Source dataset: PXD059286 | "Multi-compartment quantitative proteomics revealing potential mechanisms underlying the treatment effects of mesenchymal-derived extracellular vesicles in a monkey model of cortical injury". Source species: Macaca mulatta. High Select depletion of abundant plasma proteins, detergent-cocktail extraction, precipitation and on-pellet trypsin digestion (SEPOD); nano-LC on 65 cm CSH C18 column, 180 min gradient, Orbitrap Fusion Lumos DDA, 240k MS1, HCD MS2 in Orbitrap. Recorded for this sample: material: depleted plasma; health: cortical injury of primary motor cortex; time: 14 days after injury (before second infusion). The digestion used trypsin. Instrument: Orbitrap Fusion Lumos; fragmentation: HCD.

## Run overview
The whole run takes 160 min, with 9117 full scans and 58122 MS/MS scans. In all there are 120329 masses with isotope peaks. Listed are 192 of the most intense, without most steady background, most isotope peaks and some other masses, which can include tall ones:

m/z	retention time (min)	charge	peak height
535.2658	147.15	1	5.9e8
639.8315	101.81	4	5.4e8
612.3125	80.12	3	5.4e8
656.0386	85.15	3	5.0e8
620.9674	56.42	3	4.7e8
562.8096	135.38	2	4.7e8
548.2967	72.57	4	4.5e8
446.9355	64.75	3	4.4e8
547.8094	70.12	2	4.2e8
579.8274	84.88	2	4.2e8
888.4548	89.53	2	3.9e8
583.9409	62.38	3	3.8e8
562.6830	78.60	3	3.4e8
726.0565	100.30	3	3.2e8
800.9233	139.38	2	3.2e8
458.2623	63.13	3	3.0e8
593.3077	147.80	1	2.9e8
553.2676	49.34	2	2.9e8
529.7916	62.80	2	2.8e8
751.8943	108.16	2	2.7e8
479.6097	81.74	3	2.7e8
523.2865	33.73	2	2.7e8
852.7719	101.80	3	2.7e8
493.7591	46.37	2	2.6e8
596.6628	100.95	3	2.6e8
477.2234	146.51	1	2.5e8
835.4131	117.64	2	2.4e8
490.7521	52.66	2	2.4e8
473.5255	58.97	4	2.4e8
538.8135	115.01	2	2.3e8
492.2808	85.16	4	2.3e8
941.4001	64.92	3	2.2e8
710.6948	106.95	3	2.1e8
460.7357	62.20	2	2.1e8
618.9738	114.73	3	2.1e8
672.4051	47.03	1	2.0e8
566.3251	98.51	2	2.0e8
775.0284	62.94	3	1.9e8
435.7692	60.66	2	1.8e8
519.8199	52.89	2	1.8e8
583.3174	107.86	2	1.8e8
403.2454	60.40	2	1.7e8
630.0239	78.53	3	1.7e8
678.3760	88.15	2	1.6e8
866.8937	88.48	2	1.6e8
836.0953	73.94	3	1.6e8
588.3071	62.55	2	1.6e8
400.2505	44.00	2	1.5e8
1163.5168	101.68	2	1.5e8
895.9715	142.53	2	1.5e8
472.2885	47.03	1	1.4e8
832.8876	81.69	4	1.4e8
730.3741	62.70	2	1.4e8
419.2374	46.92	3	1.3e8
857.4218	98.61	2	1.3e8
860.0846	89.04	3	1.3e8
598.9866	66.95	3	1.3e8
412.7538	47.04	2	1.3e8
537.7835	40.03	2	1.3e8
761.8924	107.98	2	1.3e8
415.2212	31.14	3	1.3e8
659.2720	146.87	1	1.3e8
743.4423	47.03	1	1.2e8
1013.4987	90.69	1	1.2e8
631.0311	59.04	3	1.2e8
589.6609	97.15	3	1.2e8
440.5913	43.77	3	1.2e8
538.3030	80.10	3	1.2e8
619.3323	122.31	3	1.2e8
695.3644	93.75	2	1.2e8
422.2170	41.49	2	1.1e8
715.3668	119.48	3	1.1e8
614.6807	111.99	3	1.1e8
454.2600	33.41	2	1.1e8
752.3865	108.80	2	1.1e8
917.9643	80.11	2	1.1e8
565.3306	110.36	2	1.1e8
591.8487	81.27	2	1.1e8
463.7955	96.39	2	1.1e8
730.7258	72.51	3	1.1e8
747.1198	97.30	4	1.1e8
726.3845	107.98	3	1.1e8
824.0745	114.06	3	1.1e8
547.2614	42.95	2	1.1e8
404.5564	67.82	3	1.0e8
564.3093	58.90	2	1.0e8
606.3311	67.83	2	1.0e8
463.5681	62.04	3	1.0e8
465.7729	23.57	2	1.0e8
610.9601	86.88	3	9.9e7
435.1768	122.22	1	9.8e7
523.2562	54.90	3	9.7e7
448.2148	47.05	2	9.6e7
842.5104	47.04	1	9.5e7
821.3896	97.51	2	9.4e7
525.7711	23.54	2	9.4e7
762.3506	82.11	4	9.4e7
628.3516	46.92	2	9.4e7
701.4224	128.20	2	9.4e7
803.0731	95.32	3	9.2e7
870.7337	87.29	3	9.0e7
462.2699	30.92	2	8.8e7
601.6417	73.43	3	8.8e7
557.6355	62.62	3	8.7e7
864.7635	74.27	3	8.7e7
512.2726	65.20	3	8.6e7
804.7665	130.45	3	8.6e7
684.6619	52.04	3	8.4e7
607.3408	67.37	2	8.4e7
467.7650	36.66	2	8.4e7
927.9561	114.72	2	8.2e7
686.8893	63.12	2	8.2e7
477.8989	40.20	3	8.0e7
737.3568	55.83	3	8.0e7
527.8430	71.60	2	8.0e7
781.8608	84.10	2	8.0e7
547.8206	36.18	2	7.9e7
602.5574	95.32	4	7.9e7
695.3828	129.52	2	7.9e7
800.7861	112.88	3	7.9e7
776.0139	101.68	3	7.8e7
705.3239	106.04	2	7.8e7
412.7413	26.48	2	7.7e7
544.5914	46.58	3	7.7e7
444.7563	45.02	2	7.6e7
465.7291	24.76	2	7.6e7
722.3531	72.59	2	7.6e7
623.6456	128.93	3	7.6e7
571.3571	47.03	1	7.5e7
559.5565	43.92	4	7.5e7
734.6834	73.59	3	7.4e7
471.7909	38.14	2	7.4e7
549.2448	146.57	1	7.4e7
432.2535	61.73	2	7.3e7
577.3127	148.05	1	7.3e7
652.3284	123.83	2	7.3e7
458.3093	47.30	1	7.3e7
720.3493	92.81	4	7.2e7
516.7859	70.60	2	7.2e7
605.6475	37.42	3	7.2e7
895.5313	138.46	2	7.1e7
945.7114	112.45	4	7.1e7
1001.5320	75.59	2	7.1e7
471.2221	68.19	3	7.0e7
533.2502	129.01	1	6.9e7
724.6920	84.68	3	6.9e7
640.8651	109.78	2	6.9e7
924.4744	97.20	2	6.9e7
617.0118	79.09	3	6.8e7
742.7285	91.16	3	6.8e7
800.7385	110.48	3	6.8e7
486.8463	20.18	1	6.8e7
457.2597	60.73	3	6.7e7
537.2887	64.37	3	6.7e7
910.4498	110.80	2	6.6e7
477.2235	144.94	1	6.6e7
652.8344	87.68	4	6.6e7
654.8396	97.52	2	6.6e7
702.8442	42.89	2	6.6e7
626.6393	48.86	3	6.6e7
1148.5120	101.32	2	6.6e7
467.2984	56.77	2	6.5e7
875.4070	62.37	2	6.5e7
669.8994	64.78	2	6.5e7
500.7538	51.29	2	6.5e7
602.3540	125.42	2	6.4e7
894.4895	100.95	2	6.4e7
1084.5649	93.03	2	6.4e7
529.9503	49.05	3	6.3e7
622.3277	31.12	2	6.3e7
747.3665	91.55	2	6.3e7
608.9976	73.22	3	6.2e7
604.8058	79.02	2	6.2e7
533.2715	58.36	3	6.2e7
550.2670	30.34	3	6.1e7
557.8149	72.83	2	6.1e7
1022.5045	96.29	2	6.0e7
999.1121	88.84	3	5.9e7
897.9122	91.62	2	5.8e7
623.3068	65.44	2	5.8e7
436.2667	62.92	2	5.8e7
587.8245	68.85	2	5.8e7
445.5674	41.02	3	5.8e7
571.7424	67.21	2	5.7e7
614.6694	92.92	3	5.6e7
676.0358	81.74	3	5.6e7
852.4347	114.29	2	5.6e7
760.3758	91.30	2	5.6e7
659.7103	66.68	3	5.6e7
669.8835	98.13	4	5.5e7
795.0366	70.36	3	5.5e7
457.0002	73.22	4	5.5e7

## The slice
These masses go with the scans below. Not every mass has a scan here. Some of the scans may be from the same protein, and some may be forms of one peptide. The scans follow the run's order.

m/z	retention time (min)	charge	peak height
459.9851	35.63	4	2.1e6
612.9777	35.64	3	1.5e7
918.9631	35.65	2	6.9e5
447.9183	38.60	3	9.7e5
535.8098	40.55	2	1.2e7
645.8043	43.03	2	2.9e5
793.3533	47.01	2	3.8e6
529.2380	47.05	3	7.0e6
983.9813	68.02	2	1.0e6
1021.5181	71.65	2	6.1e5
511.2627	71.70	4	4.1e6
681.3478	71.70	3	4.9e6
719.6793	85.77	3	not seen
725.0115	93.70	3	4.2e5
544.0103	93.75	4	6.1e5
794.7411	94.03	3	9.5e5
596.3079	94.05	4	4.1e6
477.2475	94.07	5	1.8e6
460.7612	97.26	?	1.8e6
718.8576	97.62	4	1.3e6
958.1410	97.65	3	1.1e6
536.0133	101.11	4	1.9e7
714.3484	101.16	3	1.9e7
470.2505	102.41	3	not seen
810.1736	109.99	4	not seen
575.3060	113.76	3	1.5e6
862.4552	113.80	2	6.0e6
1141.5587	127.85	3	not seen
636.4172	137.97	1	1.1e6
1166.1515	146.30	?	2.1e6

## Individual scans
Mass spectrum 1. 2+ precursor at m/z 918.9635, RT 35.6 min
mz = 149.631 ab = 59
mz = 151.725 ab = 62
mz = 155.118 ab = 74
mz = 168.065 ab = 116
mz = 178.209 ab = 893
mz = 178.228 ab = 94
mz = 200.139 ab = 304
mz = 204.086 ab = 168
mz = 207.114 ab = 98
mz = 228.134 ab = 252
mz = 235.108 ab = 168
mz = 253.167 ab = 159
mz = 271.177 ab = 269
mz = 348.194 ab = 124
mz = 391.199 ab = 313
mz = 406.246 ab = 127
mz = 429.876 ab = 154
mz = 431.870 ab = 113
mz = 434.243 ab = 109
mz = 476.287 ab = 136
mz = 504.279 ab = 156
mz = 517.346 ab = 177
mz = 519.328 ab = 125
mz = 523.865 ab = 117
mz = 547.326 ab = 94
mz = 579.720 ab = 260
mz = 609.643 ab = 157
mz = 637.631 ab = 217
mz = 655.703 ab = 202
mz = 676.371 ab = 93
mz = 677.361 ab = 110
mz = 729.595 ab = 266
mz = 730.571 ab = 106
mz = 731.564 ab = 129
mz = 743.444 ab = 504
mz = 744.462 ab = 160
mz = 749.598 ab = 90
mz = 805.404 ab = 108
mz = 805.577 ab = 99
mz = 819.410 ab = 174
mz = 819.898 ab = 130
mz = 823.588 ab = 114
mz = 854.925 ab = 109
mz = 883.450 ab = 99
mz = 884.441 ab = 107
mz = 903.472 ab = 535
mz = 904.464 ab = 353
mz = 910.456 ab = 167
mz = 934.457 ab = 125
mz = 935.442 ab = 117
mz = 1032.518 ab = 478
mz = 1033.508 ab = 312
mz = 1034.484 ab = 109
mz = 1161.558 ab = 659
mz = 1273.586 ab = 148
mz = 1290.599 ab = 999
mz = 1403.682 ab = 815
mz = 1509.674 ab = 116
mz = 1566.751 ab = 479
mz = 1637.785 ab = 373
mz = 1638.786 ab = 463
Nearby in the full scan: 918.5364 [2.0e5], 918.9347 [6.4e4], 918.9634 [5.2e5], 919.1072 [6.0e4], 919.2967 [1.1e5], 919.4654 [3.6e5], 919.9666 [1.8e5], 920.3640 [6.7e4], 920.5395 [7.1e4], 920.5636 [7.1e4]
Peak assignments: 1290.599 y10 | 1403.682 y11 | 1161.558 y9 | 903.472 y7 | 743.444 y6 | 1566.751 y12 | 1032.518 y8 | 1638.786 y13 M+1 | 1637.785 y13 | 200.139 b2 | 271.177 b3 | 517.346 y4 | 235.108 int. AY | 910.456 precursor-NH3++ | 253.167 b3-H2O | 1273.586 y10-NH3 | 476.287 int. KAYL | 406.246 a4 | 519.328 a5 | 934.457 b8 | 348.194 int. AYL | 434.243 b4 | 805.404 b7 | 883.450 y14++ | 207.114 int. AY-CO | 547.326 b5 | 676.371 b6
Match: AKAYLEEEC[+57.0215]PETLRK
ID confidence: 99%
From: Zinc-alpha-2-glycoprotein (AZGP1, F6YWS9)

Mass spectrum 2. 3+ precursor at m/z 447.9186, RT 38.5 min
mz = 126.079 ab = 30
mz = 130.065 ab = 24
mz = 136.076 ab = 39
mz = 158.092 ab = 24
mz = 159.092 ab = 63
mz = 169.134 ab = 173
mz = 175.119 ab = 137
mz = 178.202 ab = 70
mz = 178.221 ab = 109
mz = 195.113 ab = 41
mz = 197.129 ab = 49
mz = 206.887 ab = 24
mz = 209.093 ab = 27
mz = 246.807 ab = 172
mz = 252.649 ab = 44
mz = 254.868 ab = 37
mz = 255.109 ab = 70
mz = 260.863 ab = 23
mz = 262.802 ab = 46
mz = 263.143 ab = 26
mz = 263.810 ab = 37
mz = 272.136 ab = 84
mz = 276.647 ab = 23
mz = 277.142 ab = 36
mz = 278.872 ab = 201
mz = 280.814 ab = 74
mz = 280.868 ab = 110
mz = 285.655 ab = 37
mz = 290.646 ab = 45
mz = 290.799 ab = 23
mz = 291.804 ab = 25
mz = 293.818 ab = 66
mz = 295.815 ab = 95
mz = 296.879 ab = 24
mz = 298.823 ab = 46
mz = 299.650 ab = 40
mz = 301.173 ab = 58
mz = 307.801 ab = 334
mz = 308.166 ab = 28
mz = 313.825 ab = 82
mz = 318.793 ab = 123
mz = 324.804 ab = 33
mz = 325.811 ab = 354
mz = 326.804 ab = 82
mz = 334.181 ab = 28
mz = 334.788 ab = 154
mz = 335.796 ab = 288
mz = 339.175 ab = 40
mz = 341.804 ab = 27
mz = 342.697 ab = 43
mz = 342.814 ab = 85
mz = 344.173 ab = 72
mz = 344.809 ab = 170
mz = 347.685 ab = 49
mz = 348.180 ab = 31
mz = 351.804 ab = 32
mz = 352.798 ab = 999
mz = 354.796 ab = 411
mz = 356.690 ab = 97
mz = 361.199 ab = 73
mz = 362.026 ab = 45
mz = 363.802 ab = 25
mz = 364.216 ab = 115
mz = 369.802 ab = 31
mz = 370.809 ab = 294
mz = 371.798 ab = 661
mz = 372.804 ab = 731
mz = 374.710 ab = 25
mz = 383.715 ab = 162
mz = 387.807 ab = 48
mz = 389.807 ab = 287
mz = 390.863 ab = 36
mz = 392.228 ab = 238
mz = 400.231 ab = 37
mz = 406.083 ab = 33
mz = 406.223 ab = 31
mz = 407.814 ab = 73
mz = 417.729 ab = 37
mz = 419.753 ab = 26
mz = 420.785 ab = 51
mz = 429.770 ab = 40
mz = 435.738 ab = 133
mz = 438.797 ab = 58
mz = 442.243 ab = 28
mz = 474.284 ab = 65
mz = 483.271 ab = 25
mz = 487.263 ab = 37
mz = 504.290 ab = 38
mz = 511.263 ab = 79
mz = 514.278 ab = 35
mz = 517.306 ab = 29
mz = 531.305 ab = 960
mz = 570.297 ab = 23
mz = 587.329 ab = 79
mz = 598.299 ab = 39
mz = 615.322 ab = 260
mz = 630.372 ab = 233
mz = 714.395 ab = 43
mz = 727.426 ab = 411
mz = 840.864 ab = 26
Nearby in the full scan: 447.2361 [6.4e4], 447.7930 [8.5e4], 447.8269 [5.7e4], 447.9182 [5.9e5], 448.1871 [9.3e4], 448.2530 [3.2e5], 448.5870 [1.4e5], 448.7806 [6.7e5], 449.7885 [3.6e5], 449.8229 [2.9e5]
Peak assignments: 531.305 y4 | 727.426 y6 | 615.322 b5 | 630.372 y5 | 175.119 y1 | 364.216 y6++ | 356.690 b6++ | 272.136 b2 | 587.329 a5 | 361.199 y2 | 344.173 y2-NH3 | 255.109 b2-NH3 | 474.284 y3 | 159.092 W immonium | 347.685 b6-H2O++ | 299.650 b5-NH3++ | 598.299 b5-NH3 | 400.231 b3 | 487.263 b4 | 514.278 y4-NH3 | 348.180 b6-NH3++ | 406.223 b7++ | 308.166 b5++ | 442.243 precursor-NH3+++ | 158.092 y1-NH3
Match: DRKSQPVGLWR
ID confidence: 99%
From: Zinc-alpha-2-glycoprotein (AZGP1, F6YWS9)

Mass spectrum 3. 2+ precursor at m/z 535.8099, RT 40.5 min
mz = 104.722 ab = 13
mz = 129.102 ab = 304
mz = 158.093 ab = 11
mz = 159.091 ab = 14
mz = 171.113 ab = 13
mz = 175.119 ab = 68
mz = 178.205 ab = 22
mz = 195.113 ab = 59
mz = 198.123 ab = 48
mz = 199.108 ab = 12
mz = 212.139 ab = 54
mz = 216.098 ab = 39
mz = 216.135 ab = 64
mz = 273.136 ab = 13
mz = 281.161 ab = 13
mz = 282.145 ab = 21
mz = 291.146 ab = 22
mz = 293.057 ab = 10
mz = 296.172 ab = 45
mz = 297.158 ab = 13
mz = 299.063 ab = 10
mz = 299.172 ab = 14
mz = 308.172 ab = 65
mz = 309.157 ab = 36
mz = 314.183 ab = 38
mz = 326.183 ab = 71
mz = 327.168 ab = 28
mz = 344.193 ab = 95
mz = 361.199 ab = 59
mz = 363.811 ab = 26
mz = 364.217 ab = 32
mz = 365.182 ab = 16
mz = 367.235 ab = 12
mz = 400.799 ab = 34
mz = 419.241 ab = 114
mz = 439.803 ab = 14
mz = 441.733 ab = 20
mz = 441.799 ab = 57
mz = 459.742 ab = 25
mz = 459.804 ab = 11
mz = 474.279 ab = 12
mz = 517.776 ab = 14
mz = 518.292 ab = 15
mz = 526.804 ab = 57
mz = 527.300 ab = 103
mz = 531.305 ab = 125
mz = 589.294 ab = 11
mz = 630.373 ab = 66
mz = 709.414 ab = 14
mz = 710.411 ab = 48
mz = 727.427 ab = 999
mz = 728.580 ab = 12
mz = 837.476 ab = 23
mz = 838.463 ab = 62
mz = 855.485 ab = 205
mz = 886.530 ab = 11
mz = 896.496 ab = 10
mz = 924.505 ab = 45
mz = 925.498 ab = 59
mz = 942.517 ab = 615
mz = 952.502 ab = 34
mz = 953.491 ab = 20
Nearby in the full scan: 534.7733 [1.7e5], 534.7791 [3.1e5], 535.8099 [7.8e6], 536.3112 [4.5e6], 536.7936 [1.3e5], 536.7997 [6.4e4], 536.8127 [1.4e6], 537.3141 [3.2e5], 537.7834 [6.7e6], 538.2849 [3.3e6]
Compared with scan 2, this peptide measures about 271.13 Da lighter. Shared peaks include scan 2's y1, y2, y3, y4, y5, y6 and y6++. Moved by the same mass: that scan's b4 to 216.135 (b2 here), b5 to 344.193 (b3 here).
Peak assignments: 727.427 y6 | 942.517 y8 | 855.485 y7 | 531.305 y4 | 527.300 precursor-NH3++ | 344.193 b3 | 326.183 b3-H2O | 175.119 y1 | 630.373 y5 | 216.135 b2 | 838.463 y7-NH3 | 925.498 y8-NH3 | 361.199 y2 | 526.804 precursor-H2O++ | 198.123 b2-H2O | 924.505 y8-H2O | 216.098 int. SQ | 364.217 y6++ | 327.168 b3-NH3 | 159.091 W immonium | 299.172 b6++ | 171.113 int. GL | 367.235 int. PVGL | 474.279 y3 | 199.108 b2-NH3 | 158.093 y1-NH3 | 896.496 b8
Match: KSQPVGLWR
ID confidence: 99%
From: Zinc-alpha-2-glycoprotein (AZGP1, F6YWS9)

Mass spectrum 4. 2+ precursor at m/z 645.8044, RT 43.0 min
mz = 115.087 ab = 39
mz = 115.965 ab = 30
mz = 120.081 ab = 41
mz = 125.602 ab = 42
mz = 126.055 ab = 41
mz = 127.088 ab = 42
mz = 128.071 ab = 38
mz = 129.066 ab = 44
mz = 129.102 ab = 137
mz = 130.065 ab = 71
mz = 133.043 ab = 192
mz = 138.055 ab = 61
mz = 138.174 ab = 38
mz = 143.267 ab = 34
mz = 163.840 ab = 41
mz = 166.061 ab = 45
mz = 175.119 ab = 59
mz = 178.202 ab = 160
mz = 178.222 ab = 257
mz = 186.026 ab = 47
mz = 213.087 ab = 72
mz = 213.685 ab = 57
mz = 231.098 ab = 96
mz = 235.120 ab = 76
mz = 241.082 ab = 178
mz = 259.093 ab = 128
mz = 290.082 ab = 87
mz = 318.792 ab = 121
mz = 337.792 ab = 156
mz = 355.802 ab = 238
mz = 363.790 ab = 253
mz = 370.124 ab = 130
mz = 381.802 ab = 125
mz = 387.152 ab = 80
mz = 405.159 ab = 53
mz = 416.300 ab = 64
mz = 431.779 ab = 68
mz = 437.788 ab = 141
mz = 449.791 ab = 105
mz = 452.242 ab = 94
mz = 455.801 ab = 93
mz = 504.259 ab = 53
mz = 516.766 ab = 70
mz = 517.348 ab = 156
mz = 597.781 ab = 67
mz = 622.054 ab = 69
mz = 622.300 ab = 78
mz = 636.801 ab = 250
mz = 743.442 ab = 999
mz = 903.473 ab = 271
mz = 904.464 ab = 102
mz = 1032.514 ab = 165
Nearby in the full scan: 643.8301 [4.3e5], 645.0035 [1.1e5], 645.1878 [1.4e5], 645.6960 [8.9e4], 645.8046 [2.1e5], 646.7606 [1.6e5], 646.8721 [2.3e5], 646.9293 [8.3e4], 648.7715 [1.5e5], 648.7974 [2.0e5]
Relative to scan 1, this peptide measures about 546.32 Da lighter. Shared peaks include that scan's y4, y6, y7 and y8. Moved by the same mass: that scan's b7 to 259.093 (b2 here).
Peak assignments: 743.442 y6 | 903.473 y7 | 636.801 precursor-H2O++ | 133.043 C(cam) immonium | 241.082 b2-H2O | 1032.514 y8 | 517.348 y4 | 129.102 y1-H2O | 370.124 b3-H2O | 259.093 b2 | 231.098 a2 | 452.242 y7++ | 290.082 int. EC[+57.0215] | 516.766 y8++ | 416.300 y3
Match: EEEC[+57.0215]PETLRK
ID confidence: 99%
From: Zinc-alpha-2-glycoprotein (AZGP1, F6YWS9)

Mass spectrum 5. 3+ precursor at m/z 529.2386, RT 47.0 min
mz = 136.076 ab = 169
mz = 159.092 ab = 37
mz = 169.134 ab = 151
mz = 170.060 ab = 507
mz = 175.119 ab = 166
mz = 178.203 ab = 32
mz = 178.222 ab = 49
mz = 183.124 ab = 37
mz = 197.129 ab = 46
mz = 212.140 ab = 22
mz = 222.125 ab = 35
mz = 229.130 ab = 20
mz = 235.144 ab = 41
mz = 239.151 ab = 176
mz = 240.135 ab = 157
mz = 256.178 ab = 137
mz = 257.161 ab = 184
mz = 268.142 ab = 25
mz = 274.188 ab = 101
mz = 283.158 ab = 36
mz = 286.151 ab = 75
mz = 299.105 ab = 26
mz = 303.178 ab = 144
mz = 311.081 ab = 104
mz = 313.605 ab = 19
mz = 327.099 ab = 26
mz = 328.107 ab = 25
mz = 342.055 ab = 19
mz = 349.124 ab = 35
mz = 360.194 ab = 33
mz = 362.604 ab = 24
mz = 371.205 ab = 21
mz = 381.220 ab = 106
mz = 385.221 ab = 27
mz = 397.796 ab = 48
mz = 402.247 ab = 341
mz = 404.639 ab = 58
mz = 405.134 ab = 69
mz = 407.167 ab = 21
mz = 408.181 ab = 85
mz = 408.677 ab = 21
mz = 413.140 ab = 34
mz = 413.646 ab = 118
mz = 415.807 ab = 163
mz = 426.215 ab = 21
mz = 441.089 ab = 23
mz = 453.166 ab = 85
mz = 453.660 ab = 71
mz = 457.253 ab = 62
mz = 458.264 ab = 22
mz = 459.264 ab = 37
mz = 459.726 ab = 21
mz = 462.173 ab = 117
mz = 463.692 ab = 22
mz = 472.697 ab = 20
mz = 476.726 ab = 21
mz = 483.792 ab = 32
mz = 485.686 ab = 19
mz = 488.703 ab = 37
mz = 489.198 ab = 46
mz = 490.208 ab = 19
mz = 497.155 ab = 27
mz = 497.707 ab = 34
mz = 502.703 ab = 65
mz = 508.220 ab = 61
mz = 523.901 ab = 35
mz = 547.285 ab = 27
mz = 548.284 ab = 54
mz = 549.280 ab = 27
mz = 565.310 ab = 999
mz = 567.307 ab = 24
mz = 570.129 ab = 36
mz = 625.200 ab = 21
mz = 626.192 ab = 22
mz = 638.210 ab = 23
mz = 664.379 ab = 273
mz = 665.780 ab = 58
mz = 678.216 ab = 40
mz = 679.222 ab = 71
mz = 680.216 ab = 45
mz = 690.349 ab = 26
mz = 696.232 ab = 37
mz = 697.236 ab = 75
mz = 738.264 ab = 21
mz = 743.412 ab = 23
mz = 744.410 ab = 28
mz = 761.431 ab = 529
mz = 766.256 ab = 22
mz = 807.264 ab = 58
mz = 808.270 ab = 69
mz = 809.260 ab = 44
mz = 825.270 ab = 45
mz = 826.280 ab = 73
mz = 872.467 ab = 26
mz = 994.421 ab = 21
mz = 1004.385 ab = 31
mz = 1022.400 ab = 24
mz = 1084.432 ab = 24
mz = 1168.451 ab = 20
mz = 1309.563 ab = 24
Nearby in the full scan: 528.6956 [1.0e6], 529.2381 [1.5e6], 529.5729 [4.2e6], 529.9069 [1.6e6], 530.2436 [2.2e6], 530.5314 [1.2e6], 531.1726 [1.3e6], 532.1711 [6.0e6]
Peak assignments: 565.310 y4 | 761.431 y6 | 402.247 y3 | 664.379 y5 | 257.161 b2 | 239.151 b2-H2O | 136.076 Y immonium | 175.119 y1 | 240.135 b2-NH3 | 169.134 int. PV-CO | 303.178 y2 | 381.220 y6++ | 286.151 y2-NH3 | 807.264 b6-H2O | 548.284 y4-NH3 | 197.129 int. PV | 825.270 b6 | 678.216 b5-H2O | 696.232 b5 | 159.092 W immonium | 459.264 int. PVYV | 283.158 y4++ | 222.125 b3++ | 413.140 b6++ | 360.194 int. PVY | 744.410 y6-NH3 | 385.221 y3-NH3 | 872.467 y7-H2O | 426.215 b3-NH3 | 625.200 b4
Match: QKWEAEPVYVQR with an iron(III) ion in place of three protons (+52.911 Da) (unlocalised)
ID confidence: 90%
From: Zinc-alpha-2-glycoprotein (AZGP1, F6YWS9)

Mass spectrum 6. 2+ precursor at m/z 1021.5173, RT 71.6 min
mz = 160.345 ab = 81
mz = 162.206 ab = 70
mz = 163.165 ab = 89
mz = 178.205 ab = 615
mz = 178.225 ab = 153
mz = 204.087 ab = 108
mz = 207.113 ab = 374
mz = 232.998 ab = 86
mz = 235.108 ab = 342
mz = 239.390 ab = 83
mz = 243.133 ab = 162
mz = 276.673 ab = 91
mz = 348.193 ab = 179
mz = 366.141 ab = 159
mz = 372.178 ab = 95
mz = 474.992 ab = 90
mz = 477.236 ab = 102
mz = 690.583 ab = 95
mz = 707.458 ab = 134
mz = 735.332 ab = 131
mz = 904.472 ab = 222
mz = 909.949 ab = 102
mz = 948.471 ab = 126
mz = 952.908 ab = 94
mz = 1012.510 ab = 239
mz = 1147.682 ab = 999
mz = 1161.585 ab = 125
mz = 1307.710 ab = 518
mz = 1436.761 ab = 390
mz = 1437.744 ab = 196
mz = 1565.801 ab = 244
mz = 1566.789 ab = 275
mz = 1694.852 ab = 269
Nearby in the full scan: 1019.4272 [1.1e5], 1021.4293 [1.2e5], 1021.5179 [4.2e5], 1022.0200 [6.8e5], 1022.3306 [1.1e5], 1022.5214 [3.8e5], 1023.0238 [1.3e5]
Peak assignments: 1147.682 y9 | 1307.710 y10 | 1436.761 y11 | 207.113 a2 | 235.108 b2 | 1694.852 y13 | 1565.801 y12 | 1012.510 precursor-H2O++ | 904.472 y14++ | 348.193 b3 | 243.133 int. LE | 707.458 y5 | 735.332 b6 | 948.471 b15++ | 477.236 b4 | 372.178 int. LEE
Match: AYLEEEC[+57.0215]PETLRKYLK
ID confidence: 99%
From: Zinc-alpha-2-glycoprotein (AZGP1, F6YWS9)

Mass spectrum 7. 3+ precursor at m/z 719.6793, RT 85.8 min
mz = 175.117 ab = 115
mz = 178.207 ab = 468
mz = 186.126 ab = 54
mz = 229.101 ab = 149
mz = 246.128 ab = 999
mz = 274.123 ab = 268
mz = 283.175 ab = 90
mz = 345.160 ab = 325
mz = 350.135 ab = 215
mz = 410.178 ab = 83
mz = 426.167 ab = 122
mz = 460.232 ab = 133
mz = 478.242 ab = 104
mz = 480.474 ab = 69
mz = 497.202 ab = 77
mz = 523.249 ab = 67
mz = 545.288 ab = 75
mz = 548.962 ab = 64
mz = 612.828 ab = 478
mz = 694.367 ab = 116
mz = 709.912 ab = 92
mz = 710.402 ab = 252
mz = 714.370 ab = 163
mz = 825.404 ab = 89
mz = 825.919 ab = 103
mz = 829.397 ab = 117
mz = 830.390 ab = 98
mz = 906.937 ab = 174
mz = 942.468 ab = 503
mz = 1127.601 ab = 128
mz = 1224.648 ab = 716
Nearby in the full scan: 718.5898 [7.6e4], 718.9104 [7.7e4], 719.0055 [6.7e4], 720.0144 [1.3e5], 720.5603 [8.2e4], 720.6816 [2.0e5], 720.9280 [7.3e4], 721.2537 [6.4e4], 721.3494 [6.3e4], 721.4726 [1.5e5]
Peak assignments: 246.128 a2 | 1224.648 y10 | 942.468 y7 | 612.828 y10++ | 345.160 b3 | 274.123 b2 | 350.135 int. AYD | 906.937 y14++ | 714.370 y5 | 460.232 y3-H2O | 1127.601 y9 | 426.167 int. YDF | 829.397 y6 | 694.367 y11++ | 175.117 y1 | 478.242 y3 | 283.175 int. PGK | 825.404 y13++ | 497.202 int. AYDF
Match: C[+57.0215]LAYDFYPGKIDVHW[+15.9949]TR
ID confidence: 70%
From: Zinc-alpha-2-glycoprotein (AZGP1, F6YWS9), if the peptide is right

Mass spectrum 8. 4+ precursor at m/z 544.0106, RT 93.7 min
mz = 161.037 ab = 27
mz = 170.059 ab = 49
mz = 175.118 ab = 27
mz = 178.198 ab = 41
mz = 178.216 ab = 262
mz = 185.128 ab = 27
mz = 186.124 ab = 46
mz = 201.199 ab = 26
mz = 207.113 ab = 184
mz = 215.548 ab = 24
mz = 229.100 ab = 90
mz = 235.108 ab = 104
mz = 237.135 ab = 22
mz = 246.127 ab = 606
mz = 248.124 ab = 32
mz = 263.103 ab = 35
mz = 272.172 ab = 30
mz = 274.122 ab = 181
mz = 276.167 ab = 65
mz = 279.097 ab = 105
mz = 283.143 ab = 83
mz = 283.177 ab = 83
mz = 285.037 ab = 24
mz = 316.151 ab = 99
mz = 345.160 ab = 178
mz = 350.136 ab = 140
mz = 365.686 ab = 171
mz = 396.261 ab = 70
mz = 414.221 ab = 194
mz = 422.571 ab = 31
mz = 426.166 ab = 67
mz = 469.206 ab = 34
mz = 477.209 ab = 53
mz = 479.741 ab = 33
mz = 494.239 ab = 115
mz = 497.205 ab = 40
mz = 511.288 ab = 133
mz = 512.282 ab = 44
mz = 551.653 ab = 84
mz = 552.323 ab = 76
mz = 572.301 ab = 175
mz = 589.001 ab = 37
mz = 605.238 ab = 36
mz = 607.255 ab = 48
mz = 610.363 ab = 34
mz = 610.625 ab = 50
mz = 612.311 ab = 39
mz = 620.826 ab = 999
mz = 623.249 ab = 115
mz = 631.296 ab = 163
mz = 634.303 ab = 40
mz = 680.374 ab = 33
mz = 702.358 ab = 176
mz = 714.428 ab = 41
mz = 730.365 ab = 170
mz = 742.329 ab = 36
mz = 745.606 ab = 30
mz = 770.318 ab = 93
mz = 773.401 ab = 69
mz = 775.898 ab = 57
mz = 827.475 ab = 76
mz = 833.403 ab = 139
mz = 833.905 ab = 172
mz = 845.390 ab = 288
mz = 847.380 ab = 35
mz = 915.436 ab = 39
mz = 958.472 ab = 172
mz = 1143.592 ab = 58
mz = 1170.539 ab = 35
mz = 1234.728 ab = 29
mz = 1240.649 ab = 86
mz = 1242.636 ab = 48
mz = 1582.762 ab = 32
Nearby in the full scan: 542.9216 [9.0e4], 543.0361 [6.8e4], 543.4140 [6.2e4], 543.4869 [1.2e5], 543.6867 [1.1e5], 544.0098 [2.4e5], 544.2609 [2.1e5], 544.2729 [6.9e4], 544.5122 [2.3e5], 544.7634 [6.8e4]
Peak assignments: 620.826 y10++ | 246.127 a2 | 845.390 y6 | 414.221 y10+++ | 207.113 int. AY-CO | 274.122 b2 | 345.160 b3 | 702.358 y11++ | 572.301 y9++ | 833.905 y13++ M+1 | 958.472 y7 | 365.686 y5++ | 730.365 y5 | 631.296 y4 | 350.136 int. AYD | 833.403 y13++ | 511.288 int. PGKID | 623.249 b5 | 494.239 y3 | 279.097 int. YD | 235.108 int. AY | 316.151 y4++ | 770.318 b6 | 1240.649 y10 | 283.177 int. PGK | 396.261 int. PGKI | 426.166 int. YDF | 276.167 y2 | 1143.592 y9 | 775.898 y12++ | 477.209 y3-NH3 | 186.124 int. GK | 497.205 int. AYDF | 612.311 y10-NH3++ | 605.238 b5-H2O | 263.103 int. DF | 479.741 y7++ | 175.118 y1 | 185.128 int. LA | 237.135 int. VH
Match: C[+57.0215]LAYDFYPGKIDVHW[+31.9898]TR
ID confidence: 90%
From: Zinc-alpha-2-glycoprotein (AZGP1, F6YWS9)

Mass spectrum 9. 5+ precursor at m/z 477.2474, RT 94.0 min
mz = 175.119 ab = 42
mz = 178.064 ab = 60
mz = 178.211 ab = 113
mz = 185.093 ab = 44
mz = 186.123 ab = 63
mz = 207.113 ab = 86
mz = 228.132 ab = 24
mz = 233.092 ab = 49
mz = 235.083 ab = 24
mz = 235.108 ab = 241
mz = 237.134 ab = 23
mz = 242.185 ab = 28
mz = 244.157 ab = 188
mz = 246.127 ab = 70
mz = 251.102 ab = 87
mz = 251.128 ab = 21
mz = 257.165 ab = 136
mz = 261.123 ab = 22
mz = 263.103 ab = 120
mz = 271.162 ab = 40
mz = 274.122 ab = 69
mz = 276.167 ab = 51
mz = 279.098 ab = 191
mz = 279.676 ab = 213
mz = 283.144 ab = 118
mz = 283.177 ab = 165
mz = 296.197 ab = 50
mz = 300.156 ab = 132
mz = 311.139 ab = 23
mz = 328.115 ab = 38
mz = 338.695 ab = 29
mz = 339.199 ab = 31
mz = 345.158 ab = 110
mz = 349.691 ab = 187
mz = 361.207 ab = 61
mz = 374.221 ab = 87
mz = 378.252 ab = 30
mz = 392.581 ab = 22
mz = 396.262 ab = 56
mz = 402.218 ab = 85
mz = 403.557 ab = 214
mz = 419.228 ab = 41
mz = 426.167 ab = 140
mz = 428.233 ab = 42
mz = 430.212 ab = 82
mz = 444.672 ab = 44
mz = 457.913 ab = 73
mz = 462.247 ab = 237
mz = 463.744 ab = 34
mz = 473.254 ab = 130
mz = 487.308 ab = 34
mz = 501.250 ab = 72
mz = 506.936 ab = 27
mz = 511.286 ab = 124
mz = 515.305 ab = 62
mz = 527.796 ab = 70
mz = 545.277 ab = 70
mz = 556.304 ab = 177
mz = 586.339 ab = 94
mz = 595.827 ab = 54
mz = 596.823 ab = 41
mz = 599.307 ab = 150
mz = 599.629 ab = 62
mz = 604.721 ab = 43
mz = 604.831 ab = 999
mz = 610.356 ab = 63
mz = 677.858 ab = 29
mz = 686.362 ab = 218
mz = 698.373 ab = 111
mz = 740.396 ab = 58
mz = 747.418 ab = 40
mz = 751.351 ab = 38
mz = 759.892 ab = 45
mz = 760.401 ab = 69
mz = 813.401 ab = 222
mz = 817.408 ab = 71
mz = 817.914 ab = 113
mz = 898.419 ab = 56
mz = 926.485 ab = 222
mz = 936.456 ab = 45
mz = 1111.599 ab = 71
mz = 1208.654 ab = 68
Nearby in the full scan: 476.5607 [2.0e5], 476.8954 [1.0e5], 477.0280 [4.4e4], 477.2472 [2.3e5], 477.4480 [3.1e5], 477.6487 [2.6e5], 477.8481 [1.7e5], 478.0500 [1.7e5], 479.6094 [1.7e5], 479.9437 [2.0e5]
Peak assignments: 604.831 y10++ | 235.108 int. AY | 462.247 y3 | 926.485 y7 | 813.401 y6 | 686.362 y11++ | 403.557 y10+++ | 279.098 int. YD | 349.691 y5++ | 556.304 y9++ | 283.177 int. PGK | 599.307 y4 | 426.167 int. YDF | 300.156 y4++ | 473.254 int. KC[+57.0215]LA | 511.286 int. PGKID | 263.103 int. DF | 283.144 int. FY-CO | 817.914 y13++ M+1 | 698.373 y5 | 345.158 int. C[+57.0215]LA | 586.339 b5 | 374.221 a3 | 251.102 int. YD-CO | 207.113 int. AY-CO | 402.218 b3 | 457.913 y11+++ | 1111.599 y9 | 817.408 y13++ | 246.127 int. C[+57.0215]L-CO | 545.277 y13+++ | 527.796 y8++ | 274.122 int. C[+57.0215]L | 760.401 y12++ M+1 | 1208.654 y10 | 186.123 int. GK | 610.356 int. PGKIDV | 515.305 b4 | 599.629 y14+++ | 396.262 int. PGKI | 595.827 y10-H2O++ | 276.167 y2 | 759.892 y12++ | 175.119 y1 | 487.308 a4 | 463.744 y7++ | 677.858 y11-NH3++ | 242.185 b2 | 506.936 y12+++ | 237.134 int. VH | 311.139 int. FY | 261.123 int. YP
Match: LKC[+57.0215]LAYDFYPGKIDVHWTR
ID confidence: 99%
From: Zinc-alpha-2-glycoprotein (AZGP1, F6YWS9)

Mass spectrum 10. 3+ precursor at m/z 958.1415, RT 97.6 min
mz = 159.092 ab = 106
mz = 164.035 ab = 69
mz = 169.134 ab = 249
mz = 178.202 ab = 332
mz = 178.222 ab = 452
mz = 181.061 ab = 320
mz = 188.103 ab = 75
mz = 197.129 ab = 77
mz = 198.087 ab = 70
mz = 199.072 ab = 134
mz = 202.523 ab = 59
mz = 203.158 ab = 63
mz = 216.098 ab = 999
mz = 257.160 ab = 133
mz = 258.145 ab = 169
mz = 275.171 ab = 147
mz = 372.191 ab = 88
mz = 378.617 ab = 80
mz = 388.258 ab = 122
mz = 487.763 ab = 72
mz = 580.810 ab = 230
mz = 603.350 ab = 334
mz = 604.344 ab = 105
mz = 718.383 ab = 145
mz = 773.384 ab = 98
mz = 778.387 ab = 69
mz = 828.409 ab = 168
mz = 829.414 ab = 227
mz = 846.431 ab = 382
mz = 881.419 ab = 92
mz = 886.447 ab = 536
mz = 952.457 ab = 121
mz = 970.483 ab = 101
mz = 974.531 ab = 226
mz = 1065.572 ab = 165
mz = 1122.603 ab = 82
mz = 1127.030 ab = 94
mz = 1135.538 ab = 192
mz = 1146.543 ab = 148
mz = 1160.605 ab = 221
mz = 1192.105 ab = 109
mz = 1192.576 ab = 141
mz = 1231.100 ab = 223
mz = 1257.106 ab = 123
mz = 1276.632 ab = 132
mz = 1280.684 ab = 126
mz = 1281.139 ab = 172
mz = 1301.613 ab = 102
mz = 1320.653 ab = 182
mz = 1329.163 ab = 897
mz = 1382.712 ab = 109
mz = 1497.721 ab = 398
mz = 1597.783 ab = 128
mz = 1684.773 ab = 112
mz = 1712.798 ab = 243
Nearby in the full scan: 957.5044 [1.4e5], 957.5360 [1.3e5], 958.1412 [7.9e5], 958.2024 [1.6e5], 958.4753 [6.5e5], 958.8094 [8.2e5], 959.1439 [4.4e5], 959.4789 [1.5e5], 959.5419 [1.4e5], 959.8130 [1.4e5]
Peak assignments: 216.098 b2 | 1329.163 y22++ | 886.447 y22+++ | 846.431 y7 | 603.350 y5 | 169.134 int. PV-CO | 1712.798 b15 | 580.810 y9++ | 829.414 y7-NH3 | 974.531 y8 | 1231.100 y20++ | 1160.605 y9 | 1135.538 b19++ | 1320.653 b12-NH3 | 258.145 y2-NH3 | 828.409 y7-H2O | 275.171 y2 | 718.383 y6 | 199.072 b2-NH3 | 257.160 y2-H2O | 1597.783 b14 | 1280.684 b11 | 388.258 y3 | 952.457 precursor-NH3+++ | 159.092 W immonium | 1127.030 b19-NH3++ | 372.191 int. KQD | 197.129 int. PV | 188.103 a2 | 487.763 y8++ | 198.087 b2-H2O
Match: SQPVGLWRQVEGMEDWKQDSQLQK
ID confidence: 90%
From: Zinc-alpha-2-glycoprotein (AZGP1, F6YWS9)

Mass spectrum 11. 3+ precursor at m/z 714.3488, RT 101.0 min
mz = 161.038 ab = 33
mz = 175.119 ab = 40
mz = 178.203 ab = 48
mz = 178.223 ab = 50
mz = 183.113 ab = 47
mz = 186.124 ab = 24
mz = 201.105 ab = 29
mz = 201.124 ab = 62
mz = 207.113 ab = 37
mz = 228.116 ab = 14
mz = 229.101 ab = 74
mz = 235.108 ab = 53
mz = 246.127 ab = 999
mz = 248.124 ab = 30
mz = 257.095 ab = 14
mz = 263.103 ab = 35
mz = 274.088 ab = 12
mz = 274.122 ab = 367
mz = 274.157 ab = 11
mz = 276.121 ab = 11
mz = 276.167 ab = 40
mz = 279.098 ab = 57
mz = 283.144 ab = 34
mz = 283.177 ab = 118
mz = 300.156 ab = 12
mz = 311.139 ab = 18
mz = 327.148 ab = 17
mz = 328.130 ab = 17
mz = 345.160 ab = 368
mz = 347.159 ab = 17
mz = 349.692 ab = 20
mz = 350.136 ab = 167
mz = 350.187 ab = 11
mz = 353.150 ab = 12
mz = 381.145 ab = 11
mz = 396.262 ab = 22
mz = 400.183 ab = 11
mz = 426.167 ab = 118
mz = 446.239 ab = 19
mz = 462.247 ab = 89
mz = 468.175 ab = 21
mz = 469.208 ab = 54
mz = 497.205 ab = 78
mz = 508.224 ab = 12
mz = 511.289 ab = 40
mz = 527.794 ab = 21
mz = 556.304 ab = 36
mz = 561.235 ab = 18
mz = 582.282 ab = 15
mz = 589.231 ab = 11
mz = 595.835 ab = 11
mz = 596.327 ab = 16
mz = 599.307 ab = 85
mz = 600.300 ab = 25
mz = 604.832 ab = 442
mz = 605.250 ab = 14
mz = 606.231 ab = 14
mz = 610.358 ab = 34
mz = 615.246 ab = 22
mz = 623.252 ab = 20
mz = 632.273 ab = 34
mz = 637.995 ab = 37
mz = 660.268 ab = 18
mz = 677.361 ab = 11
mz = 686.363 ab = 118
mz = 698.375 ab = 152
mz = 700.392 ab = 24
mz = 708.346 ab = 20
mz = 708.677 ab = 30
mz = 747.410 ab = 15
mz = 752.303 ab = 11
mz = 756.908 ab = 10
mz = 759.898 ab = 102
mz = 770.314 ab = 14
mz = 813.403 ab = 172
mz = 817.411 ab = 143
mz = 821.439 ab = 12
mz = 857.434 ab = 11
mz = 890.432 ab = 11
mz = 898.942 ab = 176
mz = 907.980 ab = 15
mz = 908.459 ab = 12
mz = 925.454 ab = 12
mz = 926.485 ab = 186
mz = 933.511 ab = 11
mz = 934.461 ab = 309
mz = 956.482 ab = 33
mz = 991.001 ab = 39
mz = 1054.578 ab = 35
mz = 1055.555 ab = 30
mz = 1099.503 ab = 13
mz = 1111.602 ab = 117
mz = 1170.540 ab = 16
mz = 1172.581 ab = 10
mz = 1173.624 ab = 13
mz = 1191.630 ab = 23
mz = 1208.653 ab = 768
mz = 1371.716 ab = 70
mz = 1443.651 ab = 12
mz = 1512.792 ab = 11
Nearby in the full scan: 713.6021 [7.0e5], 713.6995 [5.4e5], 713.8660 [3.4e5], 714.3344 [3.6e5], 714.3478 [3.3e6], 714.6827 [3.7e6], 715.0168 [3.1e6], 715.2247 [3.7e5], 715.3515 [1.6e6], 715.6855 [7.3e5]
Relative to scan 8, this peptide measures about 31.99 Da lighter. Recurring here: scan 8's b2, b3, b5, b6, y1 and y2. Shifted by that mass, divided by the ion's charge: that scan's y3 to 462.247, y4 to 599.307, y4++ to 300.156, y5 to 698.375, y5++ to 349.692.
Peak assignments: 246.127 a2 | 1208.653 y10 | 604.832 y10++ | 345.160 b3 | 274.122 b2 | 934.461 y15++ | 926.485 y7 | 898.942 y14++ | 813.403 y6 | 350.136 int. AYD | 698.375 y5 | 817.411 y13++ | 283.177 int. PGK | 686.363 y11++ | 426.167 int. YDF | 1111.602 y9 | 759.898 y12++ | 462.247 y3 | 599.307 y4 | 497.205 int. AYDF | 1371.716 y11 | 279.098 int. YD | 235.108 int. AY | 175.119 y1 | 511.289 int. PGKID | 276.167 y2 | 991.001 y16++ | 207.113 int. AY-CO | 556.304 y9++ | 1054.578 y8 | 263.103 int. DF | 610.358 int. PGKIDV | 283.144 int. FY-CO | 708.677 precursor-NH3+++ | 186.124 int. GK | 1191.630 y10-NH3 | 396.262 int. PGKI | 527.794 y8++ | 708.346 precursor-H2O+++ | 623.252 b5 | 349.692 y5++ | 446.239 int. YPGK | 311.139 int. FY | 327.148 b3-H2O | 582.282 y4-NH3 | 770.314 b6 | 1443.651 b12 | 925.454 y15-H2O++ | 508.224 b4 | 300.156 y4++ | 677.361 y11-H2O++ | 890.432 y14-NH3++ | 589.231 int. YDFY | 752.303 b6-H2O
Match: C[+57.0215]LAYDFYPGKIDVHWTR
ID confidence: 99%
From: Zinc-alpha-2-glycoprotein (AZGP1, F6YWS9)

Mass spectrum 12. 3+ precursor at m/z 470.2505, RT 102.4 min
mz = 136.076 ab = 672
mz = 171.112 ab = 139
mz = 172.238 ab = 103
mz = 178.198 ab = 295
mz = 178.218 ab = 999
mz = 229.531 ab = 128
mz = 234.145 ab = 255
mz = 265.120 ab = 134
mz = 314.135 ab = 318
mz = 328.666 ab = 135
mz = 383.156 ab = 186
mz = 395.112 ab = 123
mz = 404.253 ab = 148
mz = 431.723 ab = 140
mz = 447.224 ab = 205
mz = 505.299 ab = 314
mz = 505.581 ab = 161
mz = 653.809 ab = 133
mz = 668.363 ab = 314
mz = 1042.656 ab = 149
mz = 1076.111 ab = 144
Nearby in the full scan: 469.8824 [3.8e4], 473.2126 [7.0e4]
Peak assignments: 136.076 Y immonium | 668.363 y6 | 505.299 y5 | 234.145 y2 | 447.224 b4-H2O | 404.253 y4
Match: YSLTYIYTGLSK
ID confidence: 90%
From: Zinc-alpha-2-glycoprotein (AZGP1, F6YWS9)

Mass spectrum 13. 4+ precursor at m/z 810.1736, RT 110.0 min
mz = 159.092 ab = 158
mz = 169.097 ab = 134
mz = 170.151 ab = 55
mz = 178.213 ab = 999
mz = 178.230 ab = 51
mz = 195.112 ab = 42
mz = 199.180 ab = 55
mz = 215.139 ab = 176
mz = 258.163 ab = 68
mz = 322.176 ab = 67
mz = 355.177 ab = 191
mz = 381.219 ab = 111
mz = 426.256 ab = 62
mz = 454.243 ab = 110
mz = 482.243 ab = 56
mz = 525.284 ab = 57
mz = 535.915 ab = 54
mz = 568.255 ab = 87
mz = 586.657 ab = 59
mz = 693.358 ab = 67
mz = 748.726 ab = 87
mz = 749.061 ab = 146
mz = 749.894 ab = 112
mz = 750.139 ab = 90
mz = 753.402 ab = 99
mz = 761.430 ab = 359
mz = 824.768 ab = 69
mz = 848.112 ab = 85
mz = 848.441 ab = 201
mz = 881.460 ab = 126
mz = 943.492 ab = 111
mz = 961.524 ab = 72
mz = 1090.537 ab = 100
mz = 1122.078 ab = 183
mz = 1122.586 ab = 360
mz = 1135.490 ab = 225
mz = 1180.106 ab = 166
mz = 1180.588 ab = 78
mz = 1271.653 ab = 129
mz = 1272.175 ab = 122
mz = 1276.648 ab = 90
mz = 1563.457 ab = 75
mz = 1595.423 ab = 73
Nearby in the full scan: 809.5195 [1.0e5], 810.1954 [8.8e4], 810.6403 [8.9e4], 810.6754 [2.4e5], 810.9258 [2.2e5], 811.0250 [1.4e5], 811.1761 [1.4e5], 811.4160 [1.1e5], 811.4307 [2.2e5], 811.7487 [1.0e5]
Peak assignments: 1122.586 y19++ M+1 | 761.430 y6 | 848.441 y22+++ M+1 | 355.177 int. PAW | 1122.078 y19++ | 215.139 a2 | 159.092 W immonium | 1271.653 y22++ | 881.460 y14++ | 943.492 y8-H2O | 381.219 y6++ | 454.243 int. PAWV | 1090.537 y9 | 1276.648 y10 | 848.112 y22+++ | 961.524 y8 | 322.176 b3-H2O | 525.284 int. PAWVA
Match: EIPAWVALDPAAQNTKQKWEAEPVYVQR
ID confidence: 90%
From: Zinc-alpha-2-glycoprotein (AZGP1, F6YWS9)

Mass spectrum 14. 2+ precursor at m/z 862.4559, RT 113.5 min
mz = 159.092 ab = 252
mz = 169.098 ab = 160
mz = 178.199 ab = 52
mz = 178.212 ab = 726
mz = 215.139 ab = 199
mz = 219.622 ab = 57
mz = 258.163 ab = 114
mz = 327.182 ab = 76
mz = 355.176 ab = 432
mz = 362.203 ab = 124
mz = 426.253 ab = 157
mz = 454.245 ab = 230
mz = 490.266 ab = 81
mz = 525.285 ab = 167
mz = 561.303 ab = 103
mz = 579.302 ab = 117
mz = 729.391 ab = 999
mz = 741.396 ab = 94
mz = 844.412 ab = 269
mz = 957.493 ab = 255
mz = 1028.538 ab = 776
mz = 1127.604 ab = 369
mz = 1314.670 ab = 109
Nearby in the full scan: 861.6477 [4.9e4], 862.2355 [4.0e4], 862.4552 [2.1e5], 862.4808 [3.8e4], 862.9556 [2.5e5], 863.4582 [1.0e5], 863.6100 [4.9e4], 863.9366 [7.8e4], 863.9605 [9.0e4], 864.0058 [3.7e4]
Peak assignments: 729.391 y7 | 1028.538 y10 | 355.176 int. PAW | 1127.604 y11 | 844.412 y8 | 957.493 y9 | 159.092 W immonium | 454.245 int. PAWV | 215.139 a2 | 525.285 int. PAWVA | 169.098 int. PA | 362.203 y3 | 579.302 b5-H2O | 561.303 y5 | 741.396 y14++ | 490.266 y4
Match: EIPAWVALDPAAQNTK
ID confidence: 99%
From: Zinc-alpha-2-glycoprotein (AZGP1, F6YWS9)

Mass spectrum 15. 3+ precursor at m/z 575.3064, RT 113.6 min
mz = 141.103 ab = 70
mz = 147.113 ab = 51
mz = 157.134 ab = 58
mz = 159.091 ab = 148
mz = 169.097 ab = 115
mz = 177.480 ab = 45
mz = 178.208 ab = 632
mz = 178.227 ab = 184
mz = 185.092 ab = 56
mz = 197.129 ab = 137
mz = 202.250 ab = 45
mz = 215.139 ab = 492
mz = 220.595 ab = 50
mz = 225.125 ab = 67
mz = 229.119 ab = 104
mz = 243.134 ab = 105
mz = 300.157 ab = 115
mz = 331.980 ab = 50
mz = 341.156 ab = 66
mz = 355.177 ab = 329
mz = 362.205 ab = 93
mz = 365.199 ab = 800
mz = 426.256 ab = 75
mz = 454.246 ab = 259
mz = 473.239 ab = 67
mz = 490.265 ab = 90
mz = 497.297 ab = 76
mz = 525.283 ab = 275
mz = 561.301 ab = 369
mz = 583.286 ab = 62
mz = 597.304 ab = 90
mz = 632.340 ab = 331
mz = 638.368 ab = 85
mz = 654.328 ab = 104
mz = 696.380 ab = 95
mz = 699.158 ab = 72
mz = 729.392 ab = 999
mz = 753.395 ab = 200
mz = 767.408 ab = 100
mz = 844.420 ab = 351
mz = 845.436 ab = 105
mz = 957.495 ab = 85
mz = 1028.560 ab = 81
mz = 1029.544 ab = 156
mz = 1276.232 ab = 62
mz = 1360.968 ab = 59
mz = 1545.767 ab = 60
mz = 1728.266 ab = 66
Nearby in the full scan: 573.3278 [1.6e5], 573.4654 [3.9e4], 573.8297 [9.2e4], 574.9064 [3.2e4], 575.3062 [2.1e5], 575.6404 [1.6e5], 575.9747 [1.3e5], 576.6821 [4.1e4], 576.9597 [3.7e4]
Same neutral mass as scan 14, at another charge and at about the same time. The peaks in common include that scan's y3, y4, y5, y7, y8 and y9.
Peak assignments: 729.392 y7 | 365.199 y7++ | 215.139 a2 | 561.301 y5 | 844.420 y8 | 632.340 y6 | 355.177 int. PAW | 525.283 int. PAWVA | 454.246 int. PAWV | 159.091 W immonium | 300.157 int. ALD | 169.097 int. PA | 243.134 b2 | 229.119 int. LD | 767.408 b7 | 696.380 b6 | 362.205 y3 | 490.265 y4 | 597.304 b5 | 638.368 int. PAWVAL | 957.495 y9 | 141.103 int. PA-CO | 225.125 b2-H2O | 473.239 y4-NH3 | 583.286 int. PAAQNT | 147.113 y1
Match: EIPAWVALDPAAQNTK
ID confidence: 99%
From: Zinc-alpha-2-glycoprotein (AZGP1, F6YWS9)

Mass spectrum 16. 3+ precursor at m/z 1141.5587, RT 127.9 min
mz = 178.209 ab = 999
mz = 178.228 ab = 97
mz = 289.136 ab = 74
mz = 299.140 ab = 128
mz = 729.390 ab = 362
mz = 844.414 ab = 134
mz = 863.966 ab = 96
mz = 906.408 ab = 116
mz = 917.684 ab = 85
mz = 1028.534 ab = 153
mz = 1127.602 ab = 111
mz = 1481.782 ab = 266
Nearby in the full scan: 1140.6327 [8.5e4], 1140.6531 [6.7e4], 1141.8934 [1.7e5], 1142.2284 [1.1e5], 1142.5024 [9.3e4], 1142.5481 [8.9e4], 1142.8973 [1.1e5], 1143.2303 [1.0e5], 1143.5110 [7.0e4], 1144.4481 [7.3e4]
Relative to scan 14, this peptide measures about 1698.76 Da heavier. Recurring here: that scan's y7, y8, y10 and y11.
Peak assignments: 729.390 y7 | 1481.782 y14 | 1028.534 y10 | 844.414 y8 | 299.140 a2 | 1127.602 y11
Match: YYYDGKDYIEFNKEIPAWVALDPAAQNTK
ID confidence: 60%
From: Zinc-alpha-2-glycoprotein (AZGP1, F6YWS9), if the peptide is right

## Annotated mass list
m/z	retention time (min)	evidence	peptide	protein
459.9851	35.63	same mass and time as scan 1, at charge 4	AKAYLEEEC[+57.0215]PETLRK	AZGP1
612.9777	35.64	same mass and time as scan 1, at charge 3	AKAYLEEEC[+57.0215]PETLRK	AZGP1
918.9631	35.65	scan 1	AKAYLEEEC[+57.0215]PETLRK	AZGP1
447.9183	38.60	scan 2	DRKSQPVGLWR	AZGP1
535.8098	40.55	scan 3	KSQPVGLWR	AZGP1
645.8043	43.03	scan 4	EEEC[+57.0215]PETLRK	AZGP1
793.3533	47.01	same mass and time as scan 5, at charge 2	QKWEAEPVYVQR with an iron(III) ion in place of three protons (+52.911 Da) (unlocalised)	AZGP1
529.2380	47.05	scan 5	QKWEAEPVYVQR, carrying an iron(III) ion in place of three protons (+52.911 Da) at an undetermined site	AZGP1
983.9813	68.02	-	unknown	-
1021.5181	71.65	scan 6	AYLEEEC[+57.0215]PETLRKYLK	AZGP1
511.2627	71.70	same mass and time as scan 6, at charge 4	AYLEEEC[+57.0215]PETLRKYLK	AZGP1
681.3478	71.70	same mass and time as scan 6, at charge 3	AYLEEEC[+57.0215]PETLRKYLK	AZGP1
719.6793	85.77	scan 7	C[+57.0215]LAYDFYPGKIDVHW[+15.9949]TR (uncertain)	AZGP1, if the peptide is right
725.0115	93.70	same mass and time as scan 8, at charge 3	C[+57.0215]LAYDFYPGKIDVHW[+31.9898]TR	AZGP1
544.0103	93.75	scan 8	C[+57.0215]LAYDFYPGKIDVHW[+31.9898]TR	AZGP1
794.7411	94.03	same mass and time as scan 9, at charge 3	LKC[+57.0215]LAYDFYPGKIDVHWTR	AZGP1
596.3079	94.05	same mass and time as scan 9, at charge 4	LKC[+57.0215]LAYDFYPGKIDVHWTR	AZGP1
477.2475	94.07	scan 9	LKC[+57.0215]LAYDFYPGKIDVHWTR	AZGP1
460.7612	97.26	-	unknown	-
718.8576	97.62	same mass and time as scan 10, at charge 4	SQPVGLWRQVEGMEDWKQDSQLQK	AZGP1
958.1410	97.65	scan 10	SQPVGLWRQVEGMEDWKQDSQLQK	AZGP1
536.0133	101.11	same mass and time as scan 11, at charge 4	C[+57.0215]LAYDFYPGKIDVHWTR	AZGP1
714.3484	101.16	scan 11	C[+57.0215]LAYDFYPGKIDVHWTR	AZGP1
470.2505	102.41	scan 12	YSLTYIYTGLSK	AZGP1
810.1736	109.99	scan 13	EIPAWVALDPAAQNTKQKWEAEPVYVQR	AZGP1
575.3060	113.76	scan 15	EIPAWVALDPAAQNTK	AZGP1
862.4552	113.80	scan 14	EIPAWVALDPAAQNTK	AZGP1
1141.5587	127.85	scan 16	YYYDGKDYIEFNKEIPAWVALDPAAQNTK (uncertain)	AZGP1, if the peptide is right
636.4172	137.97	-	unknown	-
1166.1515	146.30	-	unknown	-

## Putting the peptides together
- Scans 1, 2, 3, 4, 5, 6, 8, 9, 10, 11, 12, 13, 14 and 15: 12 peptides of Zinc-alpha-2-glycoprotein (AZGP1, F6YWS9). These scans cover residues 28-39, 65-91, 150-195 and 223-241 of its 322 residues. Scans 7 and 16 may belong here too.